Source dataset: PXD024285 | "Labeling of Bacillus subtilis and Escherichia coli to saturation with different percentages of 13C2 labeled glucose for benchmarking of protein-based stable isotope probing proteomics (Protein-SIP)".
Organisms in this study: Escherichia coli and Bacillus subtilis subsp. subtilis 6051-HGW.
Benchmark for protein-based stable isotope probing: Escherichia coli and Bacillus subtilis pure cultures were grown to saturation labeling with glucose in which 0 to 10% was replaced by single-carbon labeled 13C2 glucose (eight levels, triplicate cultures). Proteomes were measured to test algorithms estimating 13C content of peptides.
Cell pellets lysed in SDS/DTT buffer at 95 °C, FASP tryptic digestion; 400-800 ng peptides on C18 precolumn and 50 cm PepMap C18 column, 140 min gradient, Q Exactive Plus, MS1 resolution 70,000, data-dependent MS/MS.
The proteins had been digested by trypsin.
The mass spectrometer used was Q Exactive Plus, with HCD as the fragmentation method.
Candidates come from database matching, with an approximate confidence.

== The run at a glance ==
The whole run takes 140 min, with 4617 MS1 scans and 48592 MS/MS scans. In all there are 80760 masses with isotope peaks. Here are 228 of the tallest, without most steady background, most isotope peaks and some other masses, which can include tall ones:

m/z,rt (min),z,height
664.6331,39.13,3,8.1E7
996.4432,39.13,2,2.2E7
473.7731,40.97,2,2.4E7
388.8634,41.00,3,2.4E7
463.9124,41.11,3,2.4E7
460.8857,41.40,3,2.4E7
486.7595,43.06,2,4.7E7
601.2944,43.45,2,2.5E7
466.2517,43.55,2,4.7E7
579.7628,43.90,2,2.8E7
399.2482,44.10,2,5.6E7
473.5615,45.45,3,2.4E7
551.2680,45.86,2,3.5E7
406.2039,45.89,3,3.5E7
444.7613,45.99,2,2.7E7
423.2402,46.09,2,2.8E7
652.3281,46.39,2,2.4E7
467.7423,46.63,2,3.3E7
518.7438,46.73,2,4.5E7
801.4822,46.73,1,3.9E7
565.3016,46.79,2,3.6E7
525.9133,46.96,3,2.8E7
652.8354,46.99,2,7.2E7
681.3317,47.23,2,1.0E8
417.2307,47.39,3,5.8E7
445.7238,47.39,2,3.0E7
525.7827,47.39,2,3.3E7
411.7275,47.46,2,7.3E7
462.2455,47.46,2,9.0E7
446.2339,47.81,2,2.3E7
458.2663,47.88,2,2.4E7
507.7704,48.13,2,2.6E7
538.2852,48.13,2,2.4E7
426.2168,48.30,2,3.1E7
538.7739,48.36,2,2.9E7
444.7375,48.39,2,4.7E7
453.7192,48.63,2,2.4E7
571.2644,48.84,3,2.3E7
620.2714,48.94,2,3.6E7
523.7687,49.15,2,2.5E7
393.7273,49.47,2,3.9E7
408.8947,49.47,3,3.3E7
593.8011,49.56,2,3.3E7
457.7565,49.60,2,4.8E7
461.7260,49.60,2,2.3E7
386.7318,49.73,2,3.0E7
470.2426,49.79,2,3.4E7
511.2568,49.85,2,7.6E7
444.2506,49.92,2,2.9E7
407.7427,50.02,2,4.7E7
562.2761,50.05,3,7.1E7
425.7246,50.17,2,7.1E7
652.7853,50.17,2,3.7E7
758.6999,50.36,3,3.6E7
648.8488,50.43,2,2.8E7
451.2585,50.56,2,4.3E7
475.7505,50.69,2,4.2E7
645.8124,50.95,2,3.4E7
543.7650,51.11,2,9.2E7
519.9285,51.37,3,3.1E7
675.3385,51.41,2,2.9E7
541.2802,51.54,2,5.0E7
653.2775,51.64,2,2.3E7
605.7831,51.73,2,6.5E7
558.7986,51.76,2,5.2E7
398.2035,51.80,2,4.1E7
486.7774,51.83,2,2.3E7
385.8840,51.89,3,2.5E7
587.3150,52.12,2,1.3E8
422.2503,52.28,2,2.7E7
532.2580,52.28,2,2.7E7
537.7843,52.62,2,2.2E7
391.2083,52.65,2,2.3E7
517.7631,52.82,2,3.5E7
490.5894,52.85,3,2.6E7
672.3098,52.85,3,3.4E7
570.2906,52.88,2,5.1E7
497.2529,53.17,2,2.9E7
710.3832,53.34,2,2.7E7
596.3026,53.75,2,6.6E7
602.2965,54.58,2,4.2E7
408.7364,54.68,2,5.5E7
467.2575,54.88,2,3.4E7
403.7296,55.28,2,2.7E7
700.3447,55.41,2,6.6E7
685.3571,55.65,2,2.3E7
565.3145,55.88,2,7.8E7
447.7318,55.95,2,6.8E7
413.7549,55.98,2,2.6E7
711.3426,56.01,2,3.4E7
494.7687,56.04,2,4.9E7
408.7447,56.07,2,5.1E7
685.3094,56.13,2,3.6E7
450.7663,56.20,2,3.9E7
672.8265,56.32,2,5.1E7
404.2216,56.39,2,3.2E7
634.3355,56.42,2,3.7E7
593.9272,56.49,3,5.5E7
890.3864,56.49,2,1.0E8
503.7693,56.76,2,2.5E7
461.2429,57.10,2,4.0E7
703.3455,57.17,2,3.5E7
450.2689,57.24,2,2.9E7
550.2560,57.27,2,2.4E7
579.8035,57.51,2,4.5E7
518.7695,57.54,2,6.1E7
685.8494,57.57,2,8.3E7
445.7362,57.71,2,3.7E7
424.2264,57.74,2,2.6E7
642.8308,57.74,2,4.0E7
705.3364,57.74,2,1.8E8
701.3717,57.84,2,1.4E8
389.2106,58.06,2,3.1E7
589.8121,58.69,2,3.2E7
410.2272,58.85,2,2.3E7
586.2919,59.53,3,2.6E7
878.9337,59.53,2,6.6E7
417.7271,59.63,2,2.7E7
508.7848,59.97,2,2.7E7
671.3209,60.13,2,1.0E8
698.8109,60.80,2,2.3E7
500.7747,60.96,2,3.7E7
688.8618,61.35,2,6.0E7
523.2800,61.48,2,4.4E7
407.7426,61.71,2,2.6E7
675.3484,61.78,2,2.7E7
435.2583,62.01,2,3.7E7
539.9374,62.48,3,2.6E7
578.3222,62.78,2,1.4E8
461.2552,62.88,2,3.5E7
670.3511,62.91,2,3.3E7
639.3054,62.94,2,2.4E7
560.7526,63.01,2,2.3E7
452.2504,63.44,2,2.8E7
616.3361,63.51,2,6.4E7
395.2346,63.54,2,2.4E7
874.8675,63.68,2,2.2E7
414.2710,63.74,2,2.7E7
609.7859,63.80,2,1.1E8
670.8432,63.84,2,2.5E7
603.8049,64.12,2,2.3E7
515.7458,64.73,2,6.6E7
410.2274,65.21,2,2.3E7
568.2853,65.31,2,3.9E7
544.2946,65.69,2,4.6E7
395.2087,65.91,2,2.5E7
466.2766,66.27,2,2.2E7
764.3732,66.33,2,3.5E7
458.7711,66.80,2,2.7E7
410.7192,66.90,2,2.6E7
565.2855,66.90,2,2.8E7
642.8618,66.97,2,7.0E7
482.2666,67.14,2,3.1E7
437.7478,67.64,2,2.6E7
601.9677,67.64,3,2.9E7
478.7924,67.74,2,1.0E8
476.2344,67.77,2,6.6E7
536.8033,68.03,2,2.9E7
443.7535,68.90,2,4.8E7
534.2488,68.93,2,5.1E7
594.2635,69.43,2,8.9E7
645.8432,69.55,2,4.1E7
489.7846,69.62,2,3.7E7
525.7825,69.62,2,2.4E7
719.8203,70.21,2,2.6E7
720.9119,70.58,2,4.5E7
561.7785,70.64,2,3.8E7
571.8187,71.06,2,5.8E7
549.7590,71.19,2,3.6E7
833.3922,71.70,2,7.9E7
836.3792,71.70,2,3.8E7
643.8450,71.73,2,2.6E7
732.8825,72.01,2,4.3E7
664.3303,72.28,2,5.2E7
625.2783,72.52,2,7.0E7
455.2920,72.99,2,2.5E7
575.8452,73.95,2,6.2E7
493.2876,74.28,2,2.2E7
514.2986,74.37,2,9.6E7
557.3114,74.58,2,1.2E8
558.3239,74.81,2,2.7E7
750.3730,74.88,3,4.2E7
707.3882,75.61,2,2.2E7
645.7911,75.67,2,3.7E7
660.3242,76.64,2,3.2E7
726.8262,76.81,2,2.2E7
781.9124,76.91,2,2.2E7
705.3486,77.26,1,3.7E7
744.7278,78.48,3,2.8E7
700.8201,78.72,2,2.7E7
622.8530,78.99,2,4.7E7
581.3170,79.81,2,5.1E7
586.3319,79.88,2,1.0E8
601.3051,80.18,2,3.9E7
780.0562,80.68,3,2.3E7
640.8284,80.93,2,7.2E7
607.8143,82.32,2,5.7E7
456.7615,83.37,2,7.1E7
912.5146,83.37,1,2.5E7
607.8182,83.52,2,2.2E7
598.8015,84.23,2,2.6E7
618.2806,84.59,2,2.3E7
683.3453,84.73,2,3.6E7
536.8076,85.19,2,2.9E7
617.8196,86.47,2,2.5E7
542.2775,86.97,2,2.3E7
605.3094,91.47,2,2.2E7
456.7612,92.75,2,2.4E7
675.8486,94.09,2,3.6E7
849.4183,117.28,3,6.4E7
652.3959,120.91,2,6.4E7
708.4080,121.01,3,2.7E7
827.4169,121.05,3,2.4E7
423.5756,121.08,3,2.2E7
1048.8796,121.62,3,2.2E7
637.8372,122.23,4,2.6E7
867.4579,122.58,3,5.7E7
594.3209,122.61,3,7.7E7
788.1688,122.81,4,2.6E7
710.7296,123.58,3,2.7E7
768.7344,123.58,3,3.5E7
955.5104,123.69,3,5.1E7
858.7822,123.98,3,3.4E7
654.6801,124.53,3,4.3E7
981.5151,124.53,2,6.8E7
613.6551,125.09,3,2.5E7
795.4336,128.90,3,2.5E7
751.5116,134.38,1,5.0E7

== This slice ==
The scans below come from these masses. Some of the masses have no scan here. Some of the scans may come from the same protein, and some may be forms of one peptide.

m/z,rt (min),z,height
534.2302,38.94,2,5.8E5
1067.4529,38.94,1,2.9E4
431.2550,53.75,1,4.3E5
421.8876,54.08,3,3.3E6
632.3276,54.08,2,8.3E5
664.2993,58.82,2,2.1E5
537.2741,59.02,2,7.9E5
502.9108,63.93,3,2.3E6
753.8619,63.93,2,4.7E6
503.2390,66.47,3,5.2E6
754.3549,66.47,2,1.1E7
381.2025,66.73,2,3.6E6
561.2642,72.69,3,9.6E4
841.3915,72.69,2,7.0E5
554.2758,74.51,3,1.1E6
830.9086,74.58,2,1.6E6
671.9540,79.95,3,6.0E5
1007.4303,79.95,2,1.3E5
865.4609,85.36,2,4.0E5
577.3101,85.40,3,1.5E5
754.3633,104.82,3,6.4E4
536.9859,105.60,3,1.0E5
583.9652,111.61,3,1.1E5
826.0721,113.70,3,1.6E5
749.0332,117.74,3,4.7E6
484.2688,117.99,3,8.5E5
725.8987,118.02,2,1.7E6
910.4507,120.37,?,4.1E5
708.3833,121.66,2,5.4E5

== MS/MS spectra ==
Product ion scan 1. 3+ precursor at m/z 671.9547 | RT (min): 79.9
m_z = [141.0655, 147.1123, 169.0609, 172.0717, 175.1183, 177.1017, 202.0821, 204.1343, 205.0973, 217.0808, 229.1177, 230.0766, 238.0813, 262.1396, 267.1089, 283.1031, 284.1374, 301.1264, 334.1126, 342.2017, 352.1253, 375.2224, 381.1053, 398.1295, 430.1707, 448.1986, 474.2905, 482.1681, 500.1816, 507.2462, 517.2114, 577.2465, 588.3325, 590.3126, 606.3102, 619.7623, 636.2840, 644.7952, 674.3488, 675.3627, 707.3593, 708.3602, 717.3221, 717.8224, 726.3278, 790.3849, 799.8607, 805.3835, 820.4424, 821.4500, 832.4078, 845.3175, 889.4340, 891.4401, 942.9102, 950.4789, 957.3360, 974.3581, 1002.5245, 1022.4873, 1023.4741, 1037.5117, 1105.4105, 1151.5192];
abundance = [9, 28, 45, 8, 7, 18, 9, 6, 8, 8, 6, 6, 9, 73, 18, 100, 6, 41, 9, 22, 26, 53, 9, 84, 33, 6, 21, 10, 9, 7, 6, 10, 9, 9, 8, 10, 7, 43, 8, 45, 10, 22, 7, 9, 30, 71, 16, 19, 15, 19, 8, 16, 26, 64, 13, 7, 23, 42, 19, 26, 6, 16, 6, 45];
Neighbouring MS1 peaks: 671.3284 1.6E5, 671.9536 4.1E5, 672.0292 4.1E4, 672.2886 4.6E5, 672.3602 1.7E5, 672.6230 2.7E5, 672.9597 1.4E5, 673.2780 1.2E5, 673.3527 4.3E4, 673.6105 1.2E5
Annotated peaks: 283.1031 = b3-H2O, 398.1295 = b4-H2O, 262.1396 = y2, 790.3849 = y7, 891.4401 = y8, 375.2224 = y3, 675.3627 = y6, 169.0609 = b2-H2O, 1151.5192 = y10, 644.7952 = y11++, 974.3581 = b8-H2O, 301.1264 = int YH, 430.1707 = int YHE, 726.3278 = y12++, 147.1123 = y1, 1022.4873 = y9, 474.2905 = y4, 267.1089 = int HE, 799.8607 = y13++, 845.3175 = b7-H2O, 942.9102 = y16++, 588.3325 = y5, 717.8224 = y12-H2O++ isotope, 202.0821 = int SN, 172.0717 = int GN, 217.0808 = int TD, 636.2840 = y11-NH3++, 717.3221 = y12-H2O++, 448.1986 = int FYH, 229.1177 = int ID, 1105.4105 = b9-H2O, 230.0766 = int ND
Sequences that fit:
1. EGNDFYHEMTDSNVIDK	very high
Protein: ATP synthase subunit beta (atpD, P0ABB6)

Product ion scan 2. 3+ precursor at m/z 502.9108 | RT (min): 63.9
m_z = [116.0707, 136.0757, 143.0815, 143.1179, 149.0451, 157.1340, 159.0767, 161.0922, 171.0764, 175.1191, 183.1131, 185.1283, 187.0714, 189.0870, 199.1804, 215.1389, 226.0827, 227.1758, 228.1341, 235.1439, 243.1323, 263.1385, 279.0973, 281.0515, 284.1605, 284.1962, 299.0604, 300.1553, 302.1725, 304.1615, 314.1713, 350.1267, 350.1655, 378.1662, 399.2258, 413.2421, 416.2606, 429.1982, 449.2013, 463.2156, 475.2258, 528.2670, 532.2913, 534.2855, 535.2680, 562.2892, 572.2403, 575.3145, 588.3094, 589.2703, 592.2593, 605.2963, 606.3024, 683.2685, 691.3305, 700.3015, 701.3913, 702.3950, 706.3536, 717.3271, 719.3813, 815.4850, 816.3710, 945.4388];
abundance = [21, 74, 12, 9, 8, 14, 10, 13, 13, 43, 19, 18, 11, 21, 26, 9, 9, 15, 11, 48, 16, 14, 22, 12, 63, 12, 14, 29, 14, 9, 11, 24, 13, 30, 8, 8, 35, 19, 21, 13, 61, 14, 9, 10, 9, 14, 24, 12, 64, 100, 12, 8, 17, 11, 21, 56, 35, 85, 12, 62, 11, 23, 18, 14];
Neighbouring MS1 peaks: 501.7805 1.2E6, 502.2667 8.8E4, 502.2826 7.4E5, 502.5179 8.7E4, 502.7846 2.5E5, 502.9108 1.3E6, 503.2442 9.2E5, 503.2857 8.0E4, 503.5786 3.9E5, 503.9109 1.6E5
Annotated peaks: 589.2703 = y5, 136.0757 = Y immonium, 717.3271 = y6, 475.2258 = y4, 700.3015 = y6-NH3, 235.1439 = a2, 175.1191 = y1, 378.1662 = b3, 300.1553 = int DAL, 572.2403 = y5-NH3, 279.0973 = int YD, 449.2013 = b4, 691.3305 = b6, 429.1982 = int DALE, 185.1283 = int AL, 243.1323 = int LE, 263.1385 = b2, 945.4388 = y8, 562.2892 = b5, 157.1340 = int AL-CO, 463.2156 = int YDAL, 314.1713 = int ALE, 228.1341 = int VQ, 187.0714 = int DA, 159.0767 = int DA-CO, 215.1389 = int LE-CO, 304.1615 = y2, 413.2421 = int ALEV
Sequences that fit:
1. VYDALEVQNGNER	very high
Protein: ATP synthase subunit beta (atpD, P0ABB6)
Likely co-fragmented peptide: STIIGDAAVR (2+), giving 189.0870 = b2, 302.1725 = b3, 416.2606 = y4, 588.3094 = y6, 701.3913 = y7

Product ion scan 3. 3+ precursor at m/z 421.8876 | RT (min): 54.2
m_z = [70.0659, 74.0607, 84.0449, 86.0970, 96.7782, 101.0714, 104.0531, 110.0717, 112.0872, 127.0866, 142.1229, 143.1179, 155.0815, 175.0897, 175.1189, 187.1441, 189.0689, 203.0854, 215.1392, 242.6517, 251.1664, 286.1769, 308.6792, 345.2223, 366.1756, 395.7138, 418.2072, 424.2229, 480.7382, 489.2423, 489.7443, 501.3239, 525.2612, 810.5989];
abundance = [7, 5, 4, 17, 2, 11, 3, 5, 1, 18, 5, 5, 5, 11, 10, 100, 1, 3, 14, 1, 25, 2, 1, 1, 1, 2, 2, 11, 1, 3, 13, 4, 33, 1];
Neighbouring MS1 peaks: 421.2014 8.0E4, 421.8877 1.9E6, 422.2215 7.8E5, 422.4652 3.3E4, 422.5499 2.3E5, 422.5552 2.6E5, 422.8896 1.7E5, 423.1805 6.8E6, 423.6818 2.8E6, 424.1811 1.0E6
Annotated peaks: 187.1441 = a2, 525.2612 = y10++, 251.1664 = y4++, 86.0970 = L/I immonium, 215.1392 = b2, 489.7443 = y9++, 175.0897 = int AM-CO, 424.2229 = y8++, 175.1189 = y1, 74.0607 = a1, 501.3239 = y4, 104.0531 = M immonium, 203.0854 = int AM, 286.1769 = b3, 395.7138 = y7++, 112.0872 = R-NH3 immonium, 480.7382 = y9-H2O++, 308.6792 = y5++, 189.0689 = int MG, 242.6517 = y4-NH3++
Sequences that fit:
1. TIAMGSSDGLRR	very high
Protein: ATP synthase subunit beta (atpD, P0ABB6)

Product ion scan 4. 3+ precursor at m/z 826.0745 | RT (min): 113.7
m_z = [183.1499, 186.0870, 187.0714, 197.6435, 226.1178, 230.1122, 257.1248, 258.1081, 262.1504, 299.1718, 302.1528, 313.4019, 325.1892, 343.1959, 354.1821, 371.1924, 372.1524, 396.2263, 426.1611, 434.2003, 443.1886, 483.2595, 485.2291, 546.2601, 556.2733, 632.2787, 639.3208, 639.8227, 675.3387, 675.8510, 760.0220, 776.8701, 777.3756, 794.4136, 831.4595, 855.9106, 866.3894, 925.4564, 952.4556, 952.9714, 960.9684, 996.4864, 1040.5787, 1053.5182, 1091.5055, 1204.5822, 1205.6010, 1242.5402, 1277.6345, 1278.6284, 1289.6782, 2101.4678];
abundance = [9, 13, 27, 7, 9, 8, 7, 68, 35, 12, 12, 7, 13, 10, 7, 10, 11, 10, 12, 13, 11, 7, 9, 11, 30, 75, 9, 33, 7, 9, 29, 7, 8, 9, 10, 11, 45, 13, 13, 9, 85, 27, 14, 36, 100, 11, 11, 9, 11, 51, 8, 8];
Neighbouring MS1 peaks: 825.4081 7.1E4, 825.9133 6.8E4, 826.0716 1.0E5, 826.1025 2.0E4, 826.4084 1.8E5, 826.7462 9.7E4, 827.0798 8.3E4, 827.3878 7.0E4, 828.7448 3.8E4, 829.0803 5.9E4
Annotated peaks: 1091.5055 = y10, 960.9684 = y18++, 632.2787 = y6, 258.1081 = b3, 866.3894 = y8, 1053.5182 = y20++, 556.2733 = b6, 187.0714 = b2, 996.4864 = y19++, 186.0870 = int NA, 952.4556 = y18-NH3++, 299.1718 = int AIN, 855.9106 = y16++, 1204.5822 = y11, 546.2601 = y10++, 396.2263 = int INAP, 371.1924 = b4, 343.1959 = a4, 226.1178 = int PQ, 485.2291 = b5, 777.3756 = y14++ isotope, 230.1122 = a3, 776.8701 = y14++, 483.2595 = int PLSAN
Sequences that fit:
1. ADAINAPLSANSFLPQPHPGNC(+57.02)GK	high
Protein: Ribonuclease I (rna, P21338)

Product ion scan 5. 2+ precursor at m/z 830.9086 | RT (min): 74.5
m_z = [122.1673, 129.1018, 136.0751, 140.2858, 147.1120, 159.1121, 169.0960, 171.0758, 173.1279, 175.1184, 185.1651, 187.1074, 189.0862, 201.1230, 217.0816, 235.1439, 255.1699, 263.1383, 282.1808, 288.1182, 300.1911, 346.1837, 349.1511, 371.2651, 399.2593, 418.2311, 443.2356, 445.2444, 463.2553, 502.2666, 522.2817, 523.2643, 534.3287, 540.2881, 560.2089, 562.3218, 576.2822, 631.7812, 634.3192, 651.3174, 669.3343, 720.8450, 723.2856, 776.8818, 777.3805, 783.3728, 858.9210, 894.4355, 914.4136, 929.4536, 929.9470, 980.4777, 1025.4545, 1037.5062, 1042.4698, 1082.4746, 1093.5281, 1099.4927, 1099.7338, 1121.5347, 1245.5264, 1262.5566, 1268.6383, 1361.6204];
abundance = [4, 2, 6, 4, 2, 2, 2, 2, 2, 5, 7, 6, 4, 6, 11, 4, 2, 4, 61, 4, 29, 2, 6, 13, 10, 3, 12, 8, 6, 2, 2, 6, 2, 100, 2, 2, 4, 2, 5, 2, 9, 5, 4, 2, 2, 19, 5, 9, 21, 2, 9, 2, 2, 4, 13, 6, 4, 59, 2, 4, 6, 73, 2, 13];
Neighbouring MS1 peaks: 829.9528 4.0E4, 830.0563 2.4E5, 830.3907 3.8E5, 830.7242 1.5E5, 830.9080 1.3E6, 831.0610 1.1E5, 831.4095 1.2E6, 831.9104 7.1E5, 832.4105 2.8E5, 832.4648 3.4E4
Annotated peaks: 540.2881 = y5, 1262.5566 = y11, 282.1808 = b3-H2O, 1099.4927 = y10, 300.1911 = b3, 914.4136 = y8, 783.3728 = y7, 1361.6204 = y12, 1042.4698 = y9, 371.2651 = a4, 443.2356 = y4, 399.2593 = b4, 669.3343 = y6, 187.1074 = b2, 523.2643 = y5-NH3, 463.2553 = int SLVY, 201.1230 = int SL, 349.1511 = int YGQ, 1245.5264 = y11-NH3, 1082.4746 = y10-NH3, 136.0751 = Y immonium, 175.1184 = y1, 263.1383 = int VY, 235.1439 = int VY-CO, 1093.5281 = a10, 1121.5347 = b10, 346.1837 = y3, 631.7812 = y11++, 1025.4545 = y9-NH3, 534.3287 = a5, 169.0960 = b2-H2O, 562.3218 = b5, 173.1279 = int SL-CO, 651.3174 = y6-H2O, 159.1121 = a2
Sequences that fit:
1. VSLVYGQMNEPPGNR	very high
Protein: ATP synthase subunit beta (atpD, P0ABB6)

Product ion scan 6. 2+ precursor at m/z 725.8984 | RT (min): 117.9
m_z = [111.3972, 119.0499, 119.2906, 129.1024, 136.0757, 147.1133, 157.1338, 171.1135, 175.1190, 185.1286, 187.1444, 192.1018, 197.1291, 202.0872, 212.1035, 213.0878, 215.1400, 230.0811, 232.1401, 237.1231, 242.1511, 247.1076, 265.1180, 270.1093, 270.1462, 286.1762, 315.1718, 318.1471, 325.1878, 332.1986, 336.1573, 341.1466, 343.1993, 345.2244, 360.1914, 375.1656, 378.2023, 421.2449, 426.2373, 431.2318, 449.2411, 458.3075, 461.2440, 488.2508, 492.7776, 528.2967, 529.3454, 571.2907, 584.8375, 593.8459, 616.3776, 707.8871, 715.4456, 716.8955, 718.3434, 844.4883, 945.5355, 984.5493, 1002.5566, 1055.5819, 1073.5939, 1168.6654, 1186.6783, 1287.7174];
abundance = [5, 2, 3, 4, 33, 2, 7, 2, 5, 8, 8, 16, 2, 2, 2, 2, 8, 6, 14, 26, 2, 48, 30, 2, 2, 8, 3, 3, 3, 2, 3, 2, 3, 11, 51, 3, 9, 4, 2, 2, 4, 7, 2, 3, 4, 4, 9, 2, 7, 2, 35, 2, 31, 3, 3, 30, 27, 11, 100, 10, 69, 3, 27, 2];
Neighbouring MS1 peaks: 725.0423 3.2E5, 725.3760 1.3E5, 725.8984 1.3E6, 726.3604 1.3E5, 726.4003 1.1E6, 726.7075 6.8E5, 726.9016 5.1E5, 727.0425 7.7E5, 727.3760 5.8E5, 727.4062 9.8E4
Annotated peaks: 1002.5566 = y10, 1073.5939 = y11, 360.1914 = b3-H2O, 247.1076 = b2-H2O, 616.3776 = y6, 136.0757 = Y immonium, 715.4456 = y7, 844.4883 = y8, 265.1180 = b2, 1186.6783 = y12, 945.5355 = y9, 237.1231 = a2, 232.1401 = y2, 345.2244 = y3, 984.5493 = y10-H2O, 1055.5819 = y11-H2O, 378.2023 = b3, 529.3454 = y5, 286.1762 = int TLA, 187.1444 = int TL-CO, 185.1286 = int LA, 215.1400 = int TL, 157.1338 = int LA-CO, 584.8375 = y12-H2O++, 458.3075 = y4, 175.1190 = y1, 528.2967 = y11-H2O++, 421.2449 = a4, 492.7776 = y10-H2O++, 449.2411 = b4, 1168.6654 = y12-H2O, 716.8955 = prec-H2O++, 343.1993 = int TLAG, 718.3434 = b7-H2O, 488.2508 = b5-H2O, 1287.7174 = y13, 593.8459 = y12++, 431.2318 = b4-H2O, 171.1135 = int LG, 242.1511 = int LAG, 197.1291 = int TL-H2O
Sequences that fit:
1. YTLAGTEVSALLGR	very high
Protein: ATP synthase subunit beta (atpD, P0ABB6)

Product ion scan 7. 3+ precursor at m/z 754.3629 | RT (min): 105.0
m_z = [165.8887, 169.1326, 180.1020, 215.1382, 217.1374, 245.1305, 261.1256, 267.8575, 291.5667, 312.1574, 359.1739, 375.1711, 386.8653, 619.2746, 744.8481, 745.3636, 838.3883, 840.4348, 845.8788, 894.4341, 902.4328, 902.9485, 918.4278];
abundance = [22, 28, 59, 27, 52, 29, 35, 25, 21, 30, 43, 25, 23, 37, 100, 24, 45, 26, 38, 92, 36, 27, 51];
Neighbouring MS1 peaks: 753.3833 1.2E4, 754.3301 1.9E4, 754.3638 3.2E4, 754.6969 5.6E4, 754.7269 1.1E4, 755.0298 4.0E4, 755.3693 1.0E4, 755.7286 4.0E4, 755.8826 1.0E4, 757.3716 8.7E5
Annotated peaks: 744.8481 = y13++, 894.4341 = y16++, 918.4278 = y8, 619.2746 = y5, 261.1256 = b2, 312.1574 = int PVD, 375.1711 = b3
Sequences that fit:
1. IM(+15.99)NVLGEPVDMKGEIGEEER	low
2. IMNVLGEPVDM(+15.99)KGEIGEEER	low
Protein: ATP synthase subunit beta (atpD, P0ABB6)

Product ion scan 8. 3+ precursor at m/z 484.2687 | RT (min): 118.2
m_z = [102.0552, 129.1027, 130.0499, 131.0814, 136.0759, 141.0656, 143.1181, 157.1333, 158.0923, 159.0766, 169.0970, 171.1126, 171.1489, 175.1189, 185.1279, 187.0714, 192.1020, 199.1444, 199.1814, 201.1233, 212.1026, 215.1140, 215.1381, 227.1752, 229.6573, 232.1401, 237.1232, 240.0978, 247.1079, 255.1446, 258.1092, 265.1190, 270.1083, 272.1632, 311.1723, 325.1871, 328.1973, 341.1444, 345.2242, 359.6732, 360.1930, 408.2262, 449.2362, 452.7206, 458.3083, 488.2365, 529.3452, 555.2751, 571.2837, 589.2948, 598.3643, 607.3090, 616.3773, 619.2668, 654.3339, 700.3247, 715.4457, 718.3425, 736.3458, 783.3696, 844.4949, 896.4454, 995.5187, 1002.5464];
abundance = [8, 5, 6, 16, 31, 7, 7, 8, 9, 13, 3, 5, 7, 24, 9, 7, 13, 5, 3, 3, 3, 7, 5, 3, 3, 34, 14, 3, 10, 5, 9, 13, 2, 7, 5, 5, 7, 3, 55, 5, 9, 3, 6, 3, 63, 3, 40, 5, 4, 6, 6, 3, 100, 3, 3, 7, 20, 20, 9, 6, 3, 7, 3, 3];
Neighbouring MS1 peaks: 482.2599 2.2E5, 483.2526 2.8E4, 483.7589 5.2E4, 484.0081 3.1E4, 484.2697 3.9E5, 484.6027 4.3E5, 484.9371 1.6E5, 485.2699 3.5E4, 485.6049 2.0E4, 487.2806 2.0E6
The same neutral mass as scan 6, in a different charge state and at about the same time. The peaks in common include that scan's y1, y2, y3, y4, y5, y6, y7 and y8.
Annotated peaks: 616.3773 = y6, 458.3083 = y4, 345.2242 = y3, 529.3452 = y5, 232.1401 = y2, 136.0759 = Y immonium, 175.1189 = y1, 715.4457 = y7, 718.3425 = b7-H2O, 131.0814 = int GT-CO, 237.1232 = a2, 159.0766 = int GT, 265.1190 = b2, 247.1079 = b2-H2O, 158.0923 = y1-NH3, 185.1279 = int LA, 360.1930 = b3-H2O, 736.3458 = b7, 157.1333 = int LA-CO, 102.0552 = E immonium, 215.1140 = y2-NH3, 141.0656 = int GT-H2O, 143.1181 = int LG-CO, 328.1973 = y3-NH3, 598.3643 = y6-H2O, 589.2948 = b6-H2O, 449.2362 = b4, 215.1381 = int TL, 171.1126 = int LG, 844.4949 = y8, 607.3090 = b6, 227.1752 = int LL, 229.6573 = y4++, 199.1814 = int LL-CO
Sequences that fit:
1. YTLAGTEVSALLGR	very high
Protein: ATP synthase subunit beta (atpD, P0ABB6)

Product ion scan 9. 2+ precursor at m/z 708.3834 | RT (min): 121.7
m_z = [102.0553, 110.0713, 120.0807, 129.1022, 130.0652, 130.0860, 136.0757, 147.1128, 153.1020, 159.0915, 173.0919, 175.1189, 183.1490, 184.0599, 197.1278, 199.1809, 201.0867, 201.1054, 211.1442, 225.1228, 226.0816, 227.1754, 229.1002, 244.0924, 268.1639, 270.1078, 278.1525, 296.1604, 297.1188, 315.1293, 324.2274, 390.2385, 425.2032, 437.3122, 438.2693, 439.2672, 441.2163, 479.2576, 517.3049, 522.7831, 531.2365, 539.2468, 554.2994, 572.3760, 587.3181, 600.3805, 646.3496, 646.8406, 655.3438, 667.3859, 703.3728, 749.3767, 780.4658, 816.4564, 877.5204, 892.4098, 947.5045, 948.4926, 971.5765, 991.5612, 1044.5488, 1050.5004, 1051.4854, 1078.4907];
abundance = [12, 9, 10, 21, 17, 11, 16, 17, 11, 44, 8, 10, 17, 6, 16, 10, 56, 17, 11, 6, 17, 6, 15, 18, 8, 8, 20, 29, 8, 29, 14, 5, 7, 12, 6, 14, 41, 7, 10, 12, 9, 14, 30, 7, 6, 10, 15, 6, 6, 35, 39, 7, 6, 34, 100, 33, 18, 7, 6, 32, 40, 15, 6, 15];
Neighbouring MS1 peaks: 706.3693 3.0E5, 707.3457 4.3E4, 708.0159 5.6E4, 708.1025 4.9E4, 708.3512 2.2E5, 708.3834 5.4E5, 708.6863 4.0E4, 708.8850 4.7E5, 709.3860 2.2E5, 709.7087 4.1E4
Annotated peaks: 877.5204 = y7, 441.2163 = y3, 667.3859 = y5, 991.5612 = y8, 554.2994 = y4, 315.1293 = int AEN, 296.1604 = b3, 129.1022 = y1-H2O, 278.1525 = y2, 147.1128 = y1, 197.1278 = a2, 136.0757 = Y immonium, 324.2274 = int PIL, 439.2672 = y7++, 539.2468 = b5, 437.3122 = int PILL, 102.0553 = E immonium, 130.0860 = y1-NH3, 297.1188 = int AEN-H2O, 268.1639 = a3, 425.2032 = b4, 749.3767 = b7, 780.4658 = y6, 225.1228 = b2, 438.2693 = int NPIL, 587.3181 = y10-H2O++, 390.2385 = int LLY
Sequences that fit:
1. (-17.03)-QIAENPILLYMK	very high
Protein: Glutaredoxin 4 (grxD, P0AC71)

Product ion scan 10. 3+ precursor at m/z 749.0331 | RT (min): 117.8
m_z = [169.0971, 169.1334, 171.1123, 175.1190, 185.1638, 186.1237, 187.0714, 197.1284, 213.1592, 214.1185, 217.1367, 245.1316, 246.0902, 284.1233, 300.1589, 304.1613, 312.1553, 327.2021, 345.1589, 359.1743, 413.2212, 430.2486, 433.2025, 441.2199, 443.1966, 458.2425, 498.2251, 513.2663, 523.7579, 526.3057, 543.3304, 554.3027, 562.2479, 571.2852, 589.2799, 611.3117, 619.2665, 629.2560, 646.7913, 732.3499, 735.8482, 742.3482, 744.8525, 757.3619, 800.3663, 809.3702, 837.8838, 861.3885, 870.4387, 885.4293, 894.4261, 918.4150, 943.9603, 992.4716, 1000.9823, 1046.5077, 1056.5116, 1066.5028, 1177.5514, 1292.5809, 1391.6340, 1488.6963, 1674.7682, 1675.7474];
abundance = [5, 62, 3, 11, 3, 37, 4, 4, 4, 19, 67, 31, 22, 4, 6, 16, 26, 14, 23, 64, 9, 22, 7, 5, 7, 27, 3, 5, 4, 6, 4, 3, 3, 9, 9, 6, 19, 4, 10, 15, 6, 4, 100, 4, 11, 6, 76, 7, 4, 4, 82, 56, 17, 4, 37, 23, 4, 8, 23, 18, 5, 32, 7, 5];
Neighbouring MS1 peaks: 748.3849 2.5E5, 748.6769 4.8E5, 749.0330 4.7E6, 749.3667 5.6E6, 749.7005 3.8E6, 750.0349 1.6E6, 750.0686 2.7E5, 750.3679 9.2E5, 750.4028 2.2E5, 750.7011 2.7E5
Annotated peaks: 744.8525 = y13++, 894.4261 = y16++, 837.8838 = y15++, 217.1367 = a2, 359.1743 = b3, 169.1334 = int PV-CO, 918.4150 = y8, 186.1237 = int KG, 1000.9823 = y18++, 1488.6963 = y13, 245.1316 = b2, 458.2425 = b4, 312.1553 = int PVD, 1177.5514 = y10, 345.1589 = int MNV, 1046.5077 = y9, 246.0902 = int MN, 430.2486 = a4, 214.1185 = int NV, 619.2665 = y5, 1292.5809 = y11, 943.9603 = y17++, 304.1613 = y2, 732.3499 = y6, 327.2021 = int NVL, 175.1190 = y1, 800.3663 = y14-H2O++, 646.7913 = y11++, 589.2799 = y10++, 1066.5028 = y19++, 1674.7682 = y15, 861.3885 = y7, 433.2025 = y3, 443.1966 = int PVDM, 809.3702 = y14++, 735.8482 = y13-H2O++, 441.2199 = b4-NH3, 1391.6340 = y12, 197.1284 = int PV, 523.7579 = y9++, 187.0714 = int GE, 213.1592 = int VL, 284.1233 = int GEP, 992.4716 = y18-NH3++, 885.4293 = y16-H2O++, 171.1123 = int LG, 554.3027 = b5-NH3, 562.2479 = y4, 185.1638 = int VL-CO
Sequences that fit:
1. IMNVLGEPVDMKGEIGEEER	very high
Protein: ATP synthase subunit beta (atpD, P0ABB6)

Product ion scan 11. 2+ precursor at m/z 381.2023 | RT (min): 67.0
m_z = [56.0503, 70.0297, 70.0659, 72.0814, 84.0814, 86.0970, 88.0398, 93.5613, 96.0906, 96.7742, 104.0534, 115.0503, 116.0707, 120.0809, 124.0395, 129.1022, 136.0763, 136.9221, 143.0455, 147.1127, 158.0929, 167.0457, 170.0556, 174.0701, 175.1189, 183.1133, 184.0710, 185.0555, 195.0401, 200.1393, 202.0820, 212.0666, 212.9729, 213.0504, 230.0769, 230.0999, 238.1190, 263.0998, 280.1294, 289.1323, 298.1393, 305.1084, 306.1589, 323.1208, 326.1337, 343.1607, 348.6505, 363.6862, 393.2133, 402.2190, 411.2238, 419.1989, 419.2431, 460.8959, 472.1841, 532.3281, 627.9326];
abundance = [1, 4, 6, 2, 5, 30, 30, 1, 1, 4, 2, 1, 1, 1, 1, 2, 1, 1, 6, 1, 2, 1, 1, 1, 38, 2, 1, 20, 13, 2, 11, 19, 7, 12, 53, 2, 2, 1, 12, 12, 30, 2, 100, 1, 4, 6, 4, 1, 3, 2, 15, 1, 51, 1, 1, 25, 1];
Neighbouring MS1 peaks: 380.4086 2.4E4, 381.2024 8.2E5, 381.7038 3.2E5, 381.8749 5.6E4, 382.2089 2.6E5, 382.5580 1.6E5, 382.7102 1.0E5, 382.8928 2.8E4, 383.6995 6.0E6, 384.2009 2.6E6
Annotated peaks: -
Sequences that fit: unknown

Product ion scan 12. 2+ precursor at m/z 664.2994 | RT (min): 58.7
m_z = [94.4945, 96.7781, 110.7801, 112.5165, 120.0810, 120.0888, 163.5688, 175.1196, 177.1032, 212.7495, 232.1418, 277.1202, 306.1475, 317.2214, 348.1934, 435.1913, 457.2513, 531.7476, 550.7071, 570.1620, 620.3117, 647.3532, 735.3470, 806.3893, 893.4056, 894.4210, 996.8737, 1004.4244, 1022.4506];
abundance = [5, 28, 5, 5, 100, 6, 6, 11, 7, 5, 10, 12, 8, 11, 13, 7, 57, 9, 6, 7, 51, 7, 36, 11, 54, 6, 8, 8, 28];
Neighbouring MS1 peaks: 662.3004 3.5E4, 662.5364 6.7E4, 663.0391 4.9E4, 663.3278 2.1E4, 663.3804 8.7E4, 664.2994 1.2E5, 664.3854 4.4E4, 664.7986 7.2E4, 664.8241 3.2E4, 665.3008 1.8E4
Annotated peaks: 120.0810 = F immonium, 457.2513 = y4, 893.4056 = y8, 620.3117 = y5, 735.3470 = y6, 1022.4506 = y9, 277.1202 = int FE, 806.3893 = y7, 175.1196 = y1, 232.1418 = y2, 306.1475 = b3, 1004.4244 = y9-H2O, 435.1913 = b4
Sequences that fit:
1. TGFESADYPQGR	very high
Protein: Multifunctional CCA protein (cca, Q8XBL4)

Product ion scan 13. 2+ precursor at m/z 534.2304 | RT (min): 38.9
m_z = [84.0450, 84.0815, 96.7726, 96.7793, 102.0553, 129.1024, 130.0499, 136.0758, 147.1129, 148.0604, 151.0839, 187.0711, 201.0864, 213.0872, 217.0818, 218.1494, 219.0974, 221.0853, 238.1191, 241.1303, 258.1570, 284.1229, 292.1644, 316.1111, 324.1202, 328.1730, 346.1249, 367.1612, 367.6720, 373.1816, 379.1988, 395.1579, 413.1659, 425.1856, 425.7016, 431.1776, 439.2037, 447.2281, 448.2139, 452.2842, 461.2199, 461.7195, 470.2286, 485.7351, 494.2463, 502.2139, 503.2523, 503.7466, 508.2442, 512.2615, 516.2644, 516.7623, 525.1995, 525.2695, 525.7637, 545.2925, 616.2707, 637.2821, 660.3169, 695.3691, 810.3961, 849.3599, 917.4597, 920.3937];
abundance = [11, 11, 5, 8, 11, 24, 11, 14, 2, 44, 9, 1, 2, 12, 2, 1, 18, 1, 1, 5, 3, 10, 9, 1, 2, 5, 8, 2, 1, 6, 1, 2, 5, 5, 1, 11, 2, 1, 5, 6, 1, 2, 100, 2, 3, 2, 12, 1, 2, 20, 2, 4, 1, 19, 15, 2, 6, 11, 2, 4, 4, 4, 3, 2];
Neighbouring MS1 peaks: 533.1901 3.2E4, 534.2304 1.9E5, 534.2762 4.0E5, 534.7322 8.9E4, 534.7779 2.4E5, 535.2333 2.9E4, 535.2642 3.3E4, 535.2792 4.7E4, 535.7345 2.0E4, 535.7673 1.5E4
Annotated peaks: 148.0604 = y1, 219.0974 = y2, 136.0758 = Y immonium, 637.2821 = b5, 431.1776 = y4, 84.0815 = K-NH3 immonium, 84.0450 = E-H2O immonium, 130.0499 = y1-H2O, 102.0553 = E immonium, 284.1229 = int PDA, 292.1644 = b2, 346.1249 = int SEE, 425.1856 = b7++, 413.1659 = y4-H2O, 849.3599 = b7, 201.0864 = y2-H2O, 920.3937 = b8, 508.2442 = b4, 367.6720 = b6++, 316.1111 = y3-H2O, 379.1988 = b3
Sequences that fit:
1. YKSEEPDAE	very high
Protein: Glutaredoxin 4 (grxD, P0AC71)

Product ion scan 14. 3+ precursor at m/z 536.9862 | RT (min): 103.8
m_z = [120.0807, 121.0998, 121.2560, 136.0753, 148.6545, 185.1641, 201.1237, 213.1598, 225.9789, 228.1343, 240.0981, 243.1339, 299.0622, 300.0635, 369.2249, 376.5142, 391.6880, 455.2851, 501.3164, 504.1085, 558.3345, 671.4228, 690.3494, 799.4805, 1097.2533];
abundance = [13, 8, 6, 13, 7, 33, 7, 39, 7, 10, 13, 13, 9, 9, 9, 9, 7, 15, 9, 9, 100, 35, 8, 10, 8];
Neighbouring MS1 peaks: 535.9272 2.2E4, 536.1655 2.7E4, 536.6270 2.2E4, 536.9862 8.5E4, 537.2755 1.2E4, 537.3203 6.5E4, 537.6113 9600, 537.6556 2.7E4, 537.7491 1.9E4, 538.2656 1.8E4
Annotated peaks: 558.3345 = y6, 213.1598 = b2, 671.4228 = y7, 185.1641 = a2, 455.2851 = b4, 243.1339 = int LE, 228.1343 = int VQ, 799.4805 = y8, 501.3164 = y5
Sequences that fit:
1. LVLEVQQQLGGGIVR	high
Protein: ATP synthase subunit beta (atpD, P0ABB6)

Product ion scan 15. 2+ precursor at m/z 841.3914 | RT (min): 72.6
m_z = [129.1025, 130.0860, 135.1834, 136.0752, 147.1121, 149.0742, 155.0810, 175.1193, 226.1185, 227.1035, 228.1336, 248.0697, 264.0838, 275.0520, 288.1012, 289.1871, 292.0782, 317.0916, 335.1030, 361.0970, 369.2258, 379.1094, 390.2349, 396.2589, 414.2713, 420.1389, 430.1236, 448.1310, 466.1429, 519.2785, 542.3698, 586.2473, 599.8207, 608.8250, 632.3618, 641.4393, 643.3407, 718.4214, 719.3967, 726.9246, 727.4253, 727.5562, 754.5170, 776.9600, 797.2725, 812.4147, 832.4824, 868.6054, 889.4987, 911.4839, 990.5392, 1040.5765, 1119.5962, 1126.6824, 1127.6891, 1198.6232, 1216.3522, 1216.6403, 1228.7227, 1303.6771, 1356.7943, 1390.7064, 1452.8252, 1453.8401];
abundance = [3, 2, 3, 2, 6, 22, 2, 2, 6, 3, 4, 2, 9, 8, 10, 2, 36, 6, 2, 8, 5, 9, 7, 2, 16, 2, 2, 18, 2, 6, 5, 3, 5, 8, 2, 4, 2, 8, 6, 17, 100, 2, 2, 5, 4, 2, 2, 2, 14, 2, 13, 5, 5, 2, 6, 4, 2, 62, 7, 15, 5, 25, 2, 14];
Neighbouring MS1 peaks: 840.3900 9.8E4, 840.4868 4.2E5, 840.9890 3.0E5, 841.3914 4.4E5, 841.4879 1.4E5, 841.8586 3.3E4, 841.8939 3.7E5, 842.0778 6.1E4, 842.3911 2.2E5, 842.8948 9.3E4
Annotated peaks: 1216.6403 = y12, 292.0782 = b2, 1390.7064 = y14, 448.1310 = b4-H2O, 1303.6771 = y13, 889.4987 = y9, 990.5392 = y10, 264.0838 = a2, 379.1094 = b3, 608.8250 = y12++, 361.0970 = b3-H2O, 390.2349 = y4, 519.2785 = y5, 147.1121 = y1, 317.0916 = int C(+57.02)SS-H2O, 719.3967 = y7, 599.8207 = y12-H2O++, 1119.5962 = y11, 1198.6232 = y12-H2O, 227.1035 = int PE, 129.1025 = y1-H2O, 832.4824 = y8, 248.0697 = int C(+57.02)S, 632.3618 = y6, 643.3407 = y13-H2O++, 466.1429 = b4, 335.1030 = int C(+57.02)SS, 289.1871 = y3, 130.0860 = y1-NH3
Sequences that fit:
1. MC(+57.02)SSPETGLSLETAAK	very high
Protein: Ribonuclease I (rna, P21338)

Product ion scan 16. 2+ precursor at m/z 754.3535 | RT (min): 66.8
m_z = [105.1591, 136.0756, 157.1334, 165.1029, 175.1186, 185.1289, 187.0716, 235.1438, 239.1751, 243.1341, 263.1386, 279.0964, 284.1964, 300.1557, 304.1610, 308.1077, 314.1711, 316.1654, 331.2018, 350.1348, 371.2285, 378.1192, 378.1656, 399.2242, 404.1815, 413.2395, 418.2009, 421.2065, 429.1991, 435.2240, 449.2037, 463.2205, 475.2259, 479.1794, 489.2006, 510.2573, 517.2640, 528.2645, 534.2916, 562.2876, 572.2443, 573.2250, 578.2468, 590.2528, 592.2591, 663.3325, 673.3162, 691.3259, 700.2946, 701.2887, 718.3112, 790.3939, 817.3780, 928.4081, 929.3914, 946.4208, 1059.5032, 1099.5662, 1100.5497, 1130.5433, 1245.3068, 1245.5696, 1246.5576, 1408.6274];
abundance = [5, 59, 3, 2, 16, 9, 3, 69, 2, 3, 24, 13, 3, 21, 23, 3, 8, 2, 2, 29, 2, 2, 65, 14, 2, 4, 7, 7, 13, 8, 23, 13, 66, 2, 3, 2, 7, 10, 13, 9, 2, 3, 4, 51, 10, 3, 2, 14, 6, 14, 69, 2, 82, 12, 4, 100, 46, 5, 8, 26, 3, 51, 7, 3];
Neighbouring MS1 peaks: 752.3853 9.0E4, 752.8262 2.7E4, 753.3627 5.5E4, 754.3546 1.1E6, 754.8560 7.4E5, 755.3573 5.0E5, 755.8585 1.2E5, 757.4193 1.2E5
Relative to scan 2, this peptide measures about 0.98 Da heavier. The peaks in common include scan 2's b2, b3, b4, b5, b6, y1, y2 and y4. Shifted by that mass: that scan's y5 to 590.2528, y6 to 718.3112, y8 to 946.4208.
Annotated peaks: 946.4208 = y8, 817.3780 = y7, 718.3112 = y6, 235.1438 = a2, 475.2259 = y4, 378.1656 = b3, 136.0756 = Y immonium, 1245.5696 = y11, 590.2528 = y5, 1059.5032 = y9, 350.1348 = int YDA, 1130.5433 = y10, 263.1386 = b2, 304.1610 = y2, 449.2037 = b4, 300.1557 = int DAL, 175.1186 = y1, 701.2887 = y6-NH3, 691.3259 = b6, 279.0964 = int YD, 463.2205 = int YDAL, 429.1991 = int DALE, 534.2916 = a5, 928.4081 = y8-H2O, 562.2876 = b5, 185.1289 = int AL, 314.1711 = int ALE, 421.2065 = a4, 418.2009 = y3, 700.2946 = y6-H2O, 929.3914 = y8-NH3, 413.2395 = int ALEV, 1408.6274 = y12, 663.3325 = a6, 243.1341 = int LE, 573.2250 = y5-NH3, 187.0716 = int DA, 157.1334 = int AL-CO, 673.3162 = b6-H2O, 790.3939 = b7, 572.2443 = y5-H2O
Sequences that fit:
1. VYDALEVQN(+0.98)GNER	very high
Protein: ATP synthase subunit beta (atpD, P0ABB6)

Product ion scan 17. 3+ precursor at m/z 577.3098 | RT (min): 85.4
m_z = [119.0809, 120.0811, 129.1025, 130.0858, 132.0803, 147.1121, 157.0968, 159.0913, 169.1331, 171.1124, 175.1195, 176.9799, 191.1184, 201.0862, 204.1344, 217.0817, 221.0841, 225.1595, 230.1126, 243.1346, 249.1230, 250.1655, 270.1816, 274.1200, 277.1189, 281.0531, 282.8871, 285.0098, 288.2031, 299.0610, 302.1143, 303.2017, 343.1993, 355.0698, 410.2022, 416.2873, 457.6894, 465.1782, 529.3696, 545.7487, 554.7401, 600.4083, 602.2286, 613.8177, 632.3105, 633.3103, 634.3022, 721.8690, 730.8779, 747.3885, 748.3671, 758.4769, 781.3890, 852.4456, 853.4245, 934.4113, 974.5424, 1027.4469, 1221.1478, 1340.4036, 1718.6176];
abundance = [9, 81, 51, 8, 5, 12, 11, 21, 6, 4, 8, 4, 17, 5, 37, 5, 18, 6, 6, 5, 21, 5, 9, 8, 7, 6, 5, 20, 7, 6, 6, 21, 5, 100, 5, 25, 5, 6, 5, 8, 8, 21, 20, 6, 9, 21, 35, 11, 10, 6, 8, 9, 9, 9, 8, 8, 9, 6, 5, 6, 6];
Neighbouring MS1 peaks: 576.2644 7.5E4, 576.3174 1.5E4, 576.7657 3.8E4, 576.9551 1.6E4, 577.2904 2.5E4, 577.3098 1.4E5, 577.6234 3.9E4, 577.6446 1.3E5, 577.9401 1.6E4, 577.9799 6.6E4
Annotated peaks: 129.1025 = a2, 204.1344 = y2, 416.2873 = y4, 600.4083 = y6, 303.2017 = y3, 147.1121 = y1, 157.0968 = b2, 721.8690 = y14-H2O++, 730.8779 = y14++, 974.5424 = y10, 270.1816 = b3, 758.4769 = y8, 130.0858 = y1-NH3, 230.1126 = int GTA, 529.3696 = y5, 343.1993 = int GTAI
Sequences that fit:
1. GVLPTC(+57.02)QDTGTAIIVGK	very high
Protein: Fumarate hydratase class I, aerobic (fumA, Q8X4P8) (or a close relative)

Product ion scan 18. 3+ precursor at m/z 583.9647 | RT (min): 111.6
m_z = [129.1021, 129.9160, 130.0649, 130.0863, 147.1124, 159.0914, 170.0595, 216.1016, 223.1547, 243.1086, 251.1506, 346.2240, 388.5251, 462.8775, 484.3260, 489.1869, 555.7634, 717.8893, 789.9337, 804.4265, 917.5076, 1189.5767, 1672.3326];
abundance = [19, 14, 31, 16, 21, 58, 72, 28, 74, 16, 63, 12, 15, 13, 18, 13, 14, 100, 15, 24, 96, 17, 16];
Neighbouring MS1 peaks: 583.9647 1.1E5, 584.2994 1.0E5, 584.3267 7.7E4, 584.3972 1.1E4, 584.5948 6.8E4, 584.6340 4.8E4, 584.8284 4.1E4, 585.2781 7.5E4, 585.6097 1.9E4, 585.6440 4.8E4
Annotated peaks: -
Sequences that fit: not identified

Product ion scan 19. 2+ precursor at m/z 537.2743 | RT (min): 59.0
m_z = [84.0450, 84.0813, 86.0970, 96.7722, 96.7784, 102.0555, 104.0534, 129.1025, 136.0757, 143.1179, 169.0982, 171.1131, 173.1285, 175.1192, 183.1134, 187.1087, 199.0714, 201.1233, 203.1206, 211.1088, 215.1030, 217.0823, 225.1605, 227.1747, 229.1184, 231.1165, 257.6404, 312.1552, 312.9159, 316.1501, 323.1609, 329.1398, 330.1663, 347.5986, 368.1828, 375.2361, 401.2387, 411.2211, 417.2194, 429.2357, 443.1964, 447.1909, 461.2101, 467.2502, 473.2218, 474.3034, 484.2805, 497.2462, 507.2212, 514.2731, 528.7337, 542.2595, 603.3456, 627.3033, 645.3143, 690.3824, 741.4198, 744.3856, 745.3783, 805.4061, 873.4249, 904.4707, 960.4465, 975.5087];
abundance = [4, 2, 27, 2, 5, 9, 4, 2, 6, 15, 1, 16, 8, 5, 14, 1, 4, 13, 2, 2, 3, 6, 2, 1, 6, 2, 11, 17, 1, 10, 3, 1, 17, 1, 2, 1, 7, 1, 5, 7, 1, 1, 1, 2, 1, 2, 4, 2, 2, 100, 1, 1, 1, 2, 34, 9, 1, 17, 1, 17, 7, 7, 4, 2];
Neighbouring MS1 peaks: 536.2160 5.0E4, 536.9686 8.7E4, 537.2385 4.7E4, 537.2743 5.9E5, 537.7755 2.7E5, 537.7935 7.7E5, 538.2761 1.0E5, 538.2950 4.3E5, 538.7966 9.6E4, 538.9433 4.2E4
Annotated peaks: 514.2731 = y6, 645.3143 = y7, 86.0970 = L/I immonium, 312.1552 = b3-H2O, 330.1663 = b3, 744.3856 = y8, 183.1134 = b2-H2O, 201.1233 = b2, 257.6404 = y6++, 316.1501 = int SEV, 102.0555 = E immonium, 173.1285 = a2, 873.4249 = y9, 401.2387 = a4, 429.2357 = b4, 217.0823 = int SE, 229.1184 = int EV, 417.2194 = y5, 175.1192 = y1, 104.0534 = M immonium, 84.0450 = E-H2O immonium, 199.0714 = int SE-H2O, 323.1609 = y7++, 497.2462 = y6-NH3, 231.1165 = int VM, 211.1088 = int EV-H2O, 203.1206 = int VM-CO, 542.2595 = b5-H2O, 411.2211 = b4-H2O, 447.1909 = int SEVM
Sequences that fit:
1. LSEVMPGAGGR	very high
Protein: Ribonuclease I (rna, P21338)
Likely co-fragmented peptide: VAVDSEVTVR (2+), giving 171.1131 = b2, 375.2361 = y3, 474.3034 = y4, 603.3456 = y5, 690.3824 = y6, 805.4061 = y7, 904.4707 = y8, 975.5087 = y9

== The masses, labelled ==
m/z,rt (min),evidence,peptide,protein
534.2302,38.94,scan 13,YKSEEPDAE,grxD
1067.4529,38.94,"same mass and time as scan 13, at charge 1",YKSEEPDAE,grxD
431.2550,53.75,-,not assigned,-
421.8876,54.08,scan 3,TIAMGSSDGLRR,atpD
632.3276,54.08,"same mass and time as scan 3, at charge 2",TIAMGSSDGLRR,atpD
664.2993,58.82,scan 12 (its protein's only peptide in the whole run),TGFESADYPQGR,cca (rests on one peptide)
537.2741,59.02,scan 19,LSEVMPGAGGR,rna
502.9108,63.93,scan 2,VYDALEVQNGNER,atpD
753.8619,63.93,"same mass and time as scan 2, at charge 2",VYDALEVQNGNER,atpD
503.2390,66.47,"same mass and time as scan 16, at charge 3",VYDALEVQN(+0.98)GNER,atpD
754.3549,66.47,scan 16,VYDALEVQN(+0.98)GNER,atpD
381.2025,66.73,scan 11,not assigned,-
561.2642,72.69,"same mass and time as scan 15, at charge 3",MC(+57.02)SSPETGLSLETAAK,rna
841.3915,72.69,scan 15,MC(+57.02)SSPETGLSLETAAK,rna
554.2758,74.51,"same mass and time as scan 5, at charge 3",VSLVYGQMNEPPGNR,atpD
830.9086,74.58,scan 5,VSLVYGQMNEPPGNR,atpD
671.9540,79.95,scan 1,EGNDFYHEMTDSNVIDK,atpD
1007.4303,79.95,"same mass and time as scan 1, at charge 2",EGNDFYHEMTDSNVIDK,atpD
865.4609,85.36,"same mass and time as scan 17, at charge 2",GVLPTC(+57.02)QDTGTAIIVGK,fumA (or a close relative)
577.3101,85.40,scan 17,GVLPTC(+57.02)QDTGTAIIVGK,fumA (or a close relative)
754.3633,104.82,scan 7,IM(+15.99)NVLGEPVDMKGEIGEEER (site uncertain),atpD
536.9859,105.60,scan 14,LVLEVQQQLGGGIVR,atpD
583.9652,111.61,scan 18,not assigned,-
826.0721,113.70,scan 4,ADAINAPLSANSFLPQPHPGNC(+57.02)GK,rna
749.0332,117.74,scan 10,IMNVLGEPVDMKGEIGEEER,atpD
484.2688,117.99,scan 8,YTLAGTEVSALLGR,atpD
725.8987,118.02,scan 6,YTLAGTEVSALLGR,atpD
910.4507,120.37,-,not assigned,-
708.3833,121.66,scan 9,(-17.03)-QIAENPILLYMK,grxD

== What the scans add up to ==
- Scans 1, 2, 3, 5, 6, 7, 8, 10, 14 and 16: 7 peptides of ATP synthase subunit beta (atpD, P0ABB6). These scans cover residues 26-65, 88-107, 186-217 and 248-261 of its 460 residues.
- Scans 4, 15 and 19: 3 peptides of Ribonuclease I (rna, P21338). These scans cover residues 119-145 and 236-259 of its 268 residues.
- Scans 9 and 13: 2 peptides of Glutaredoxin 4 (grxD, P0AC71). These scans cover residues 11-22 and 107-115 of its 115 residues.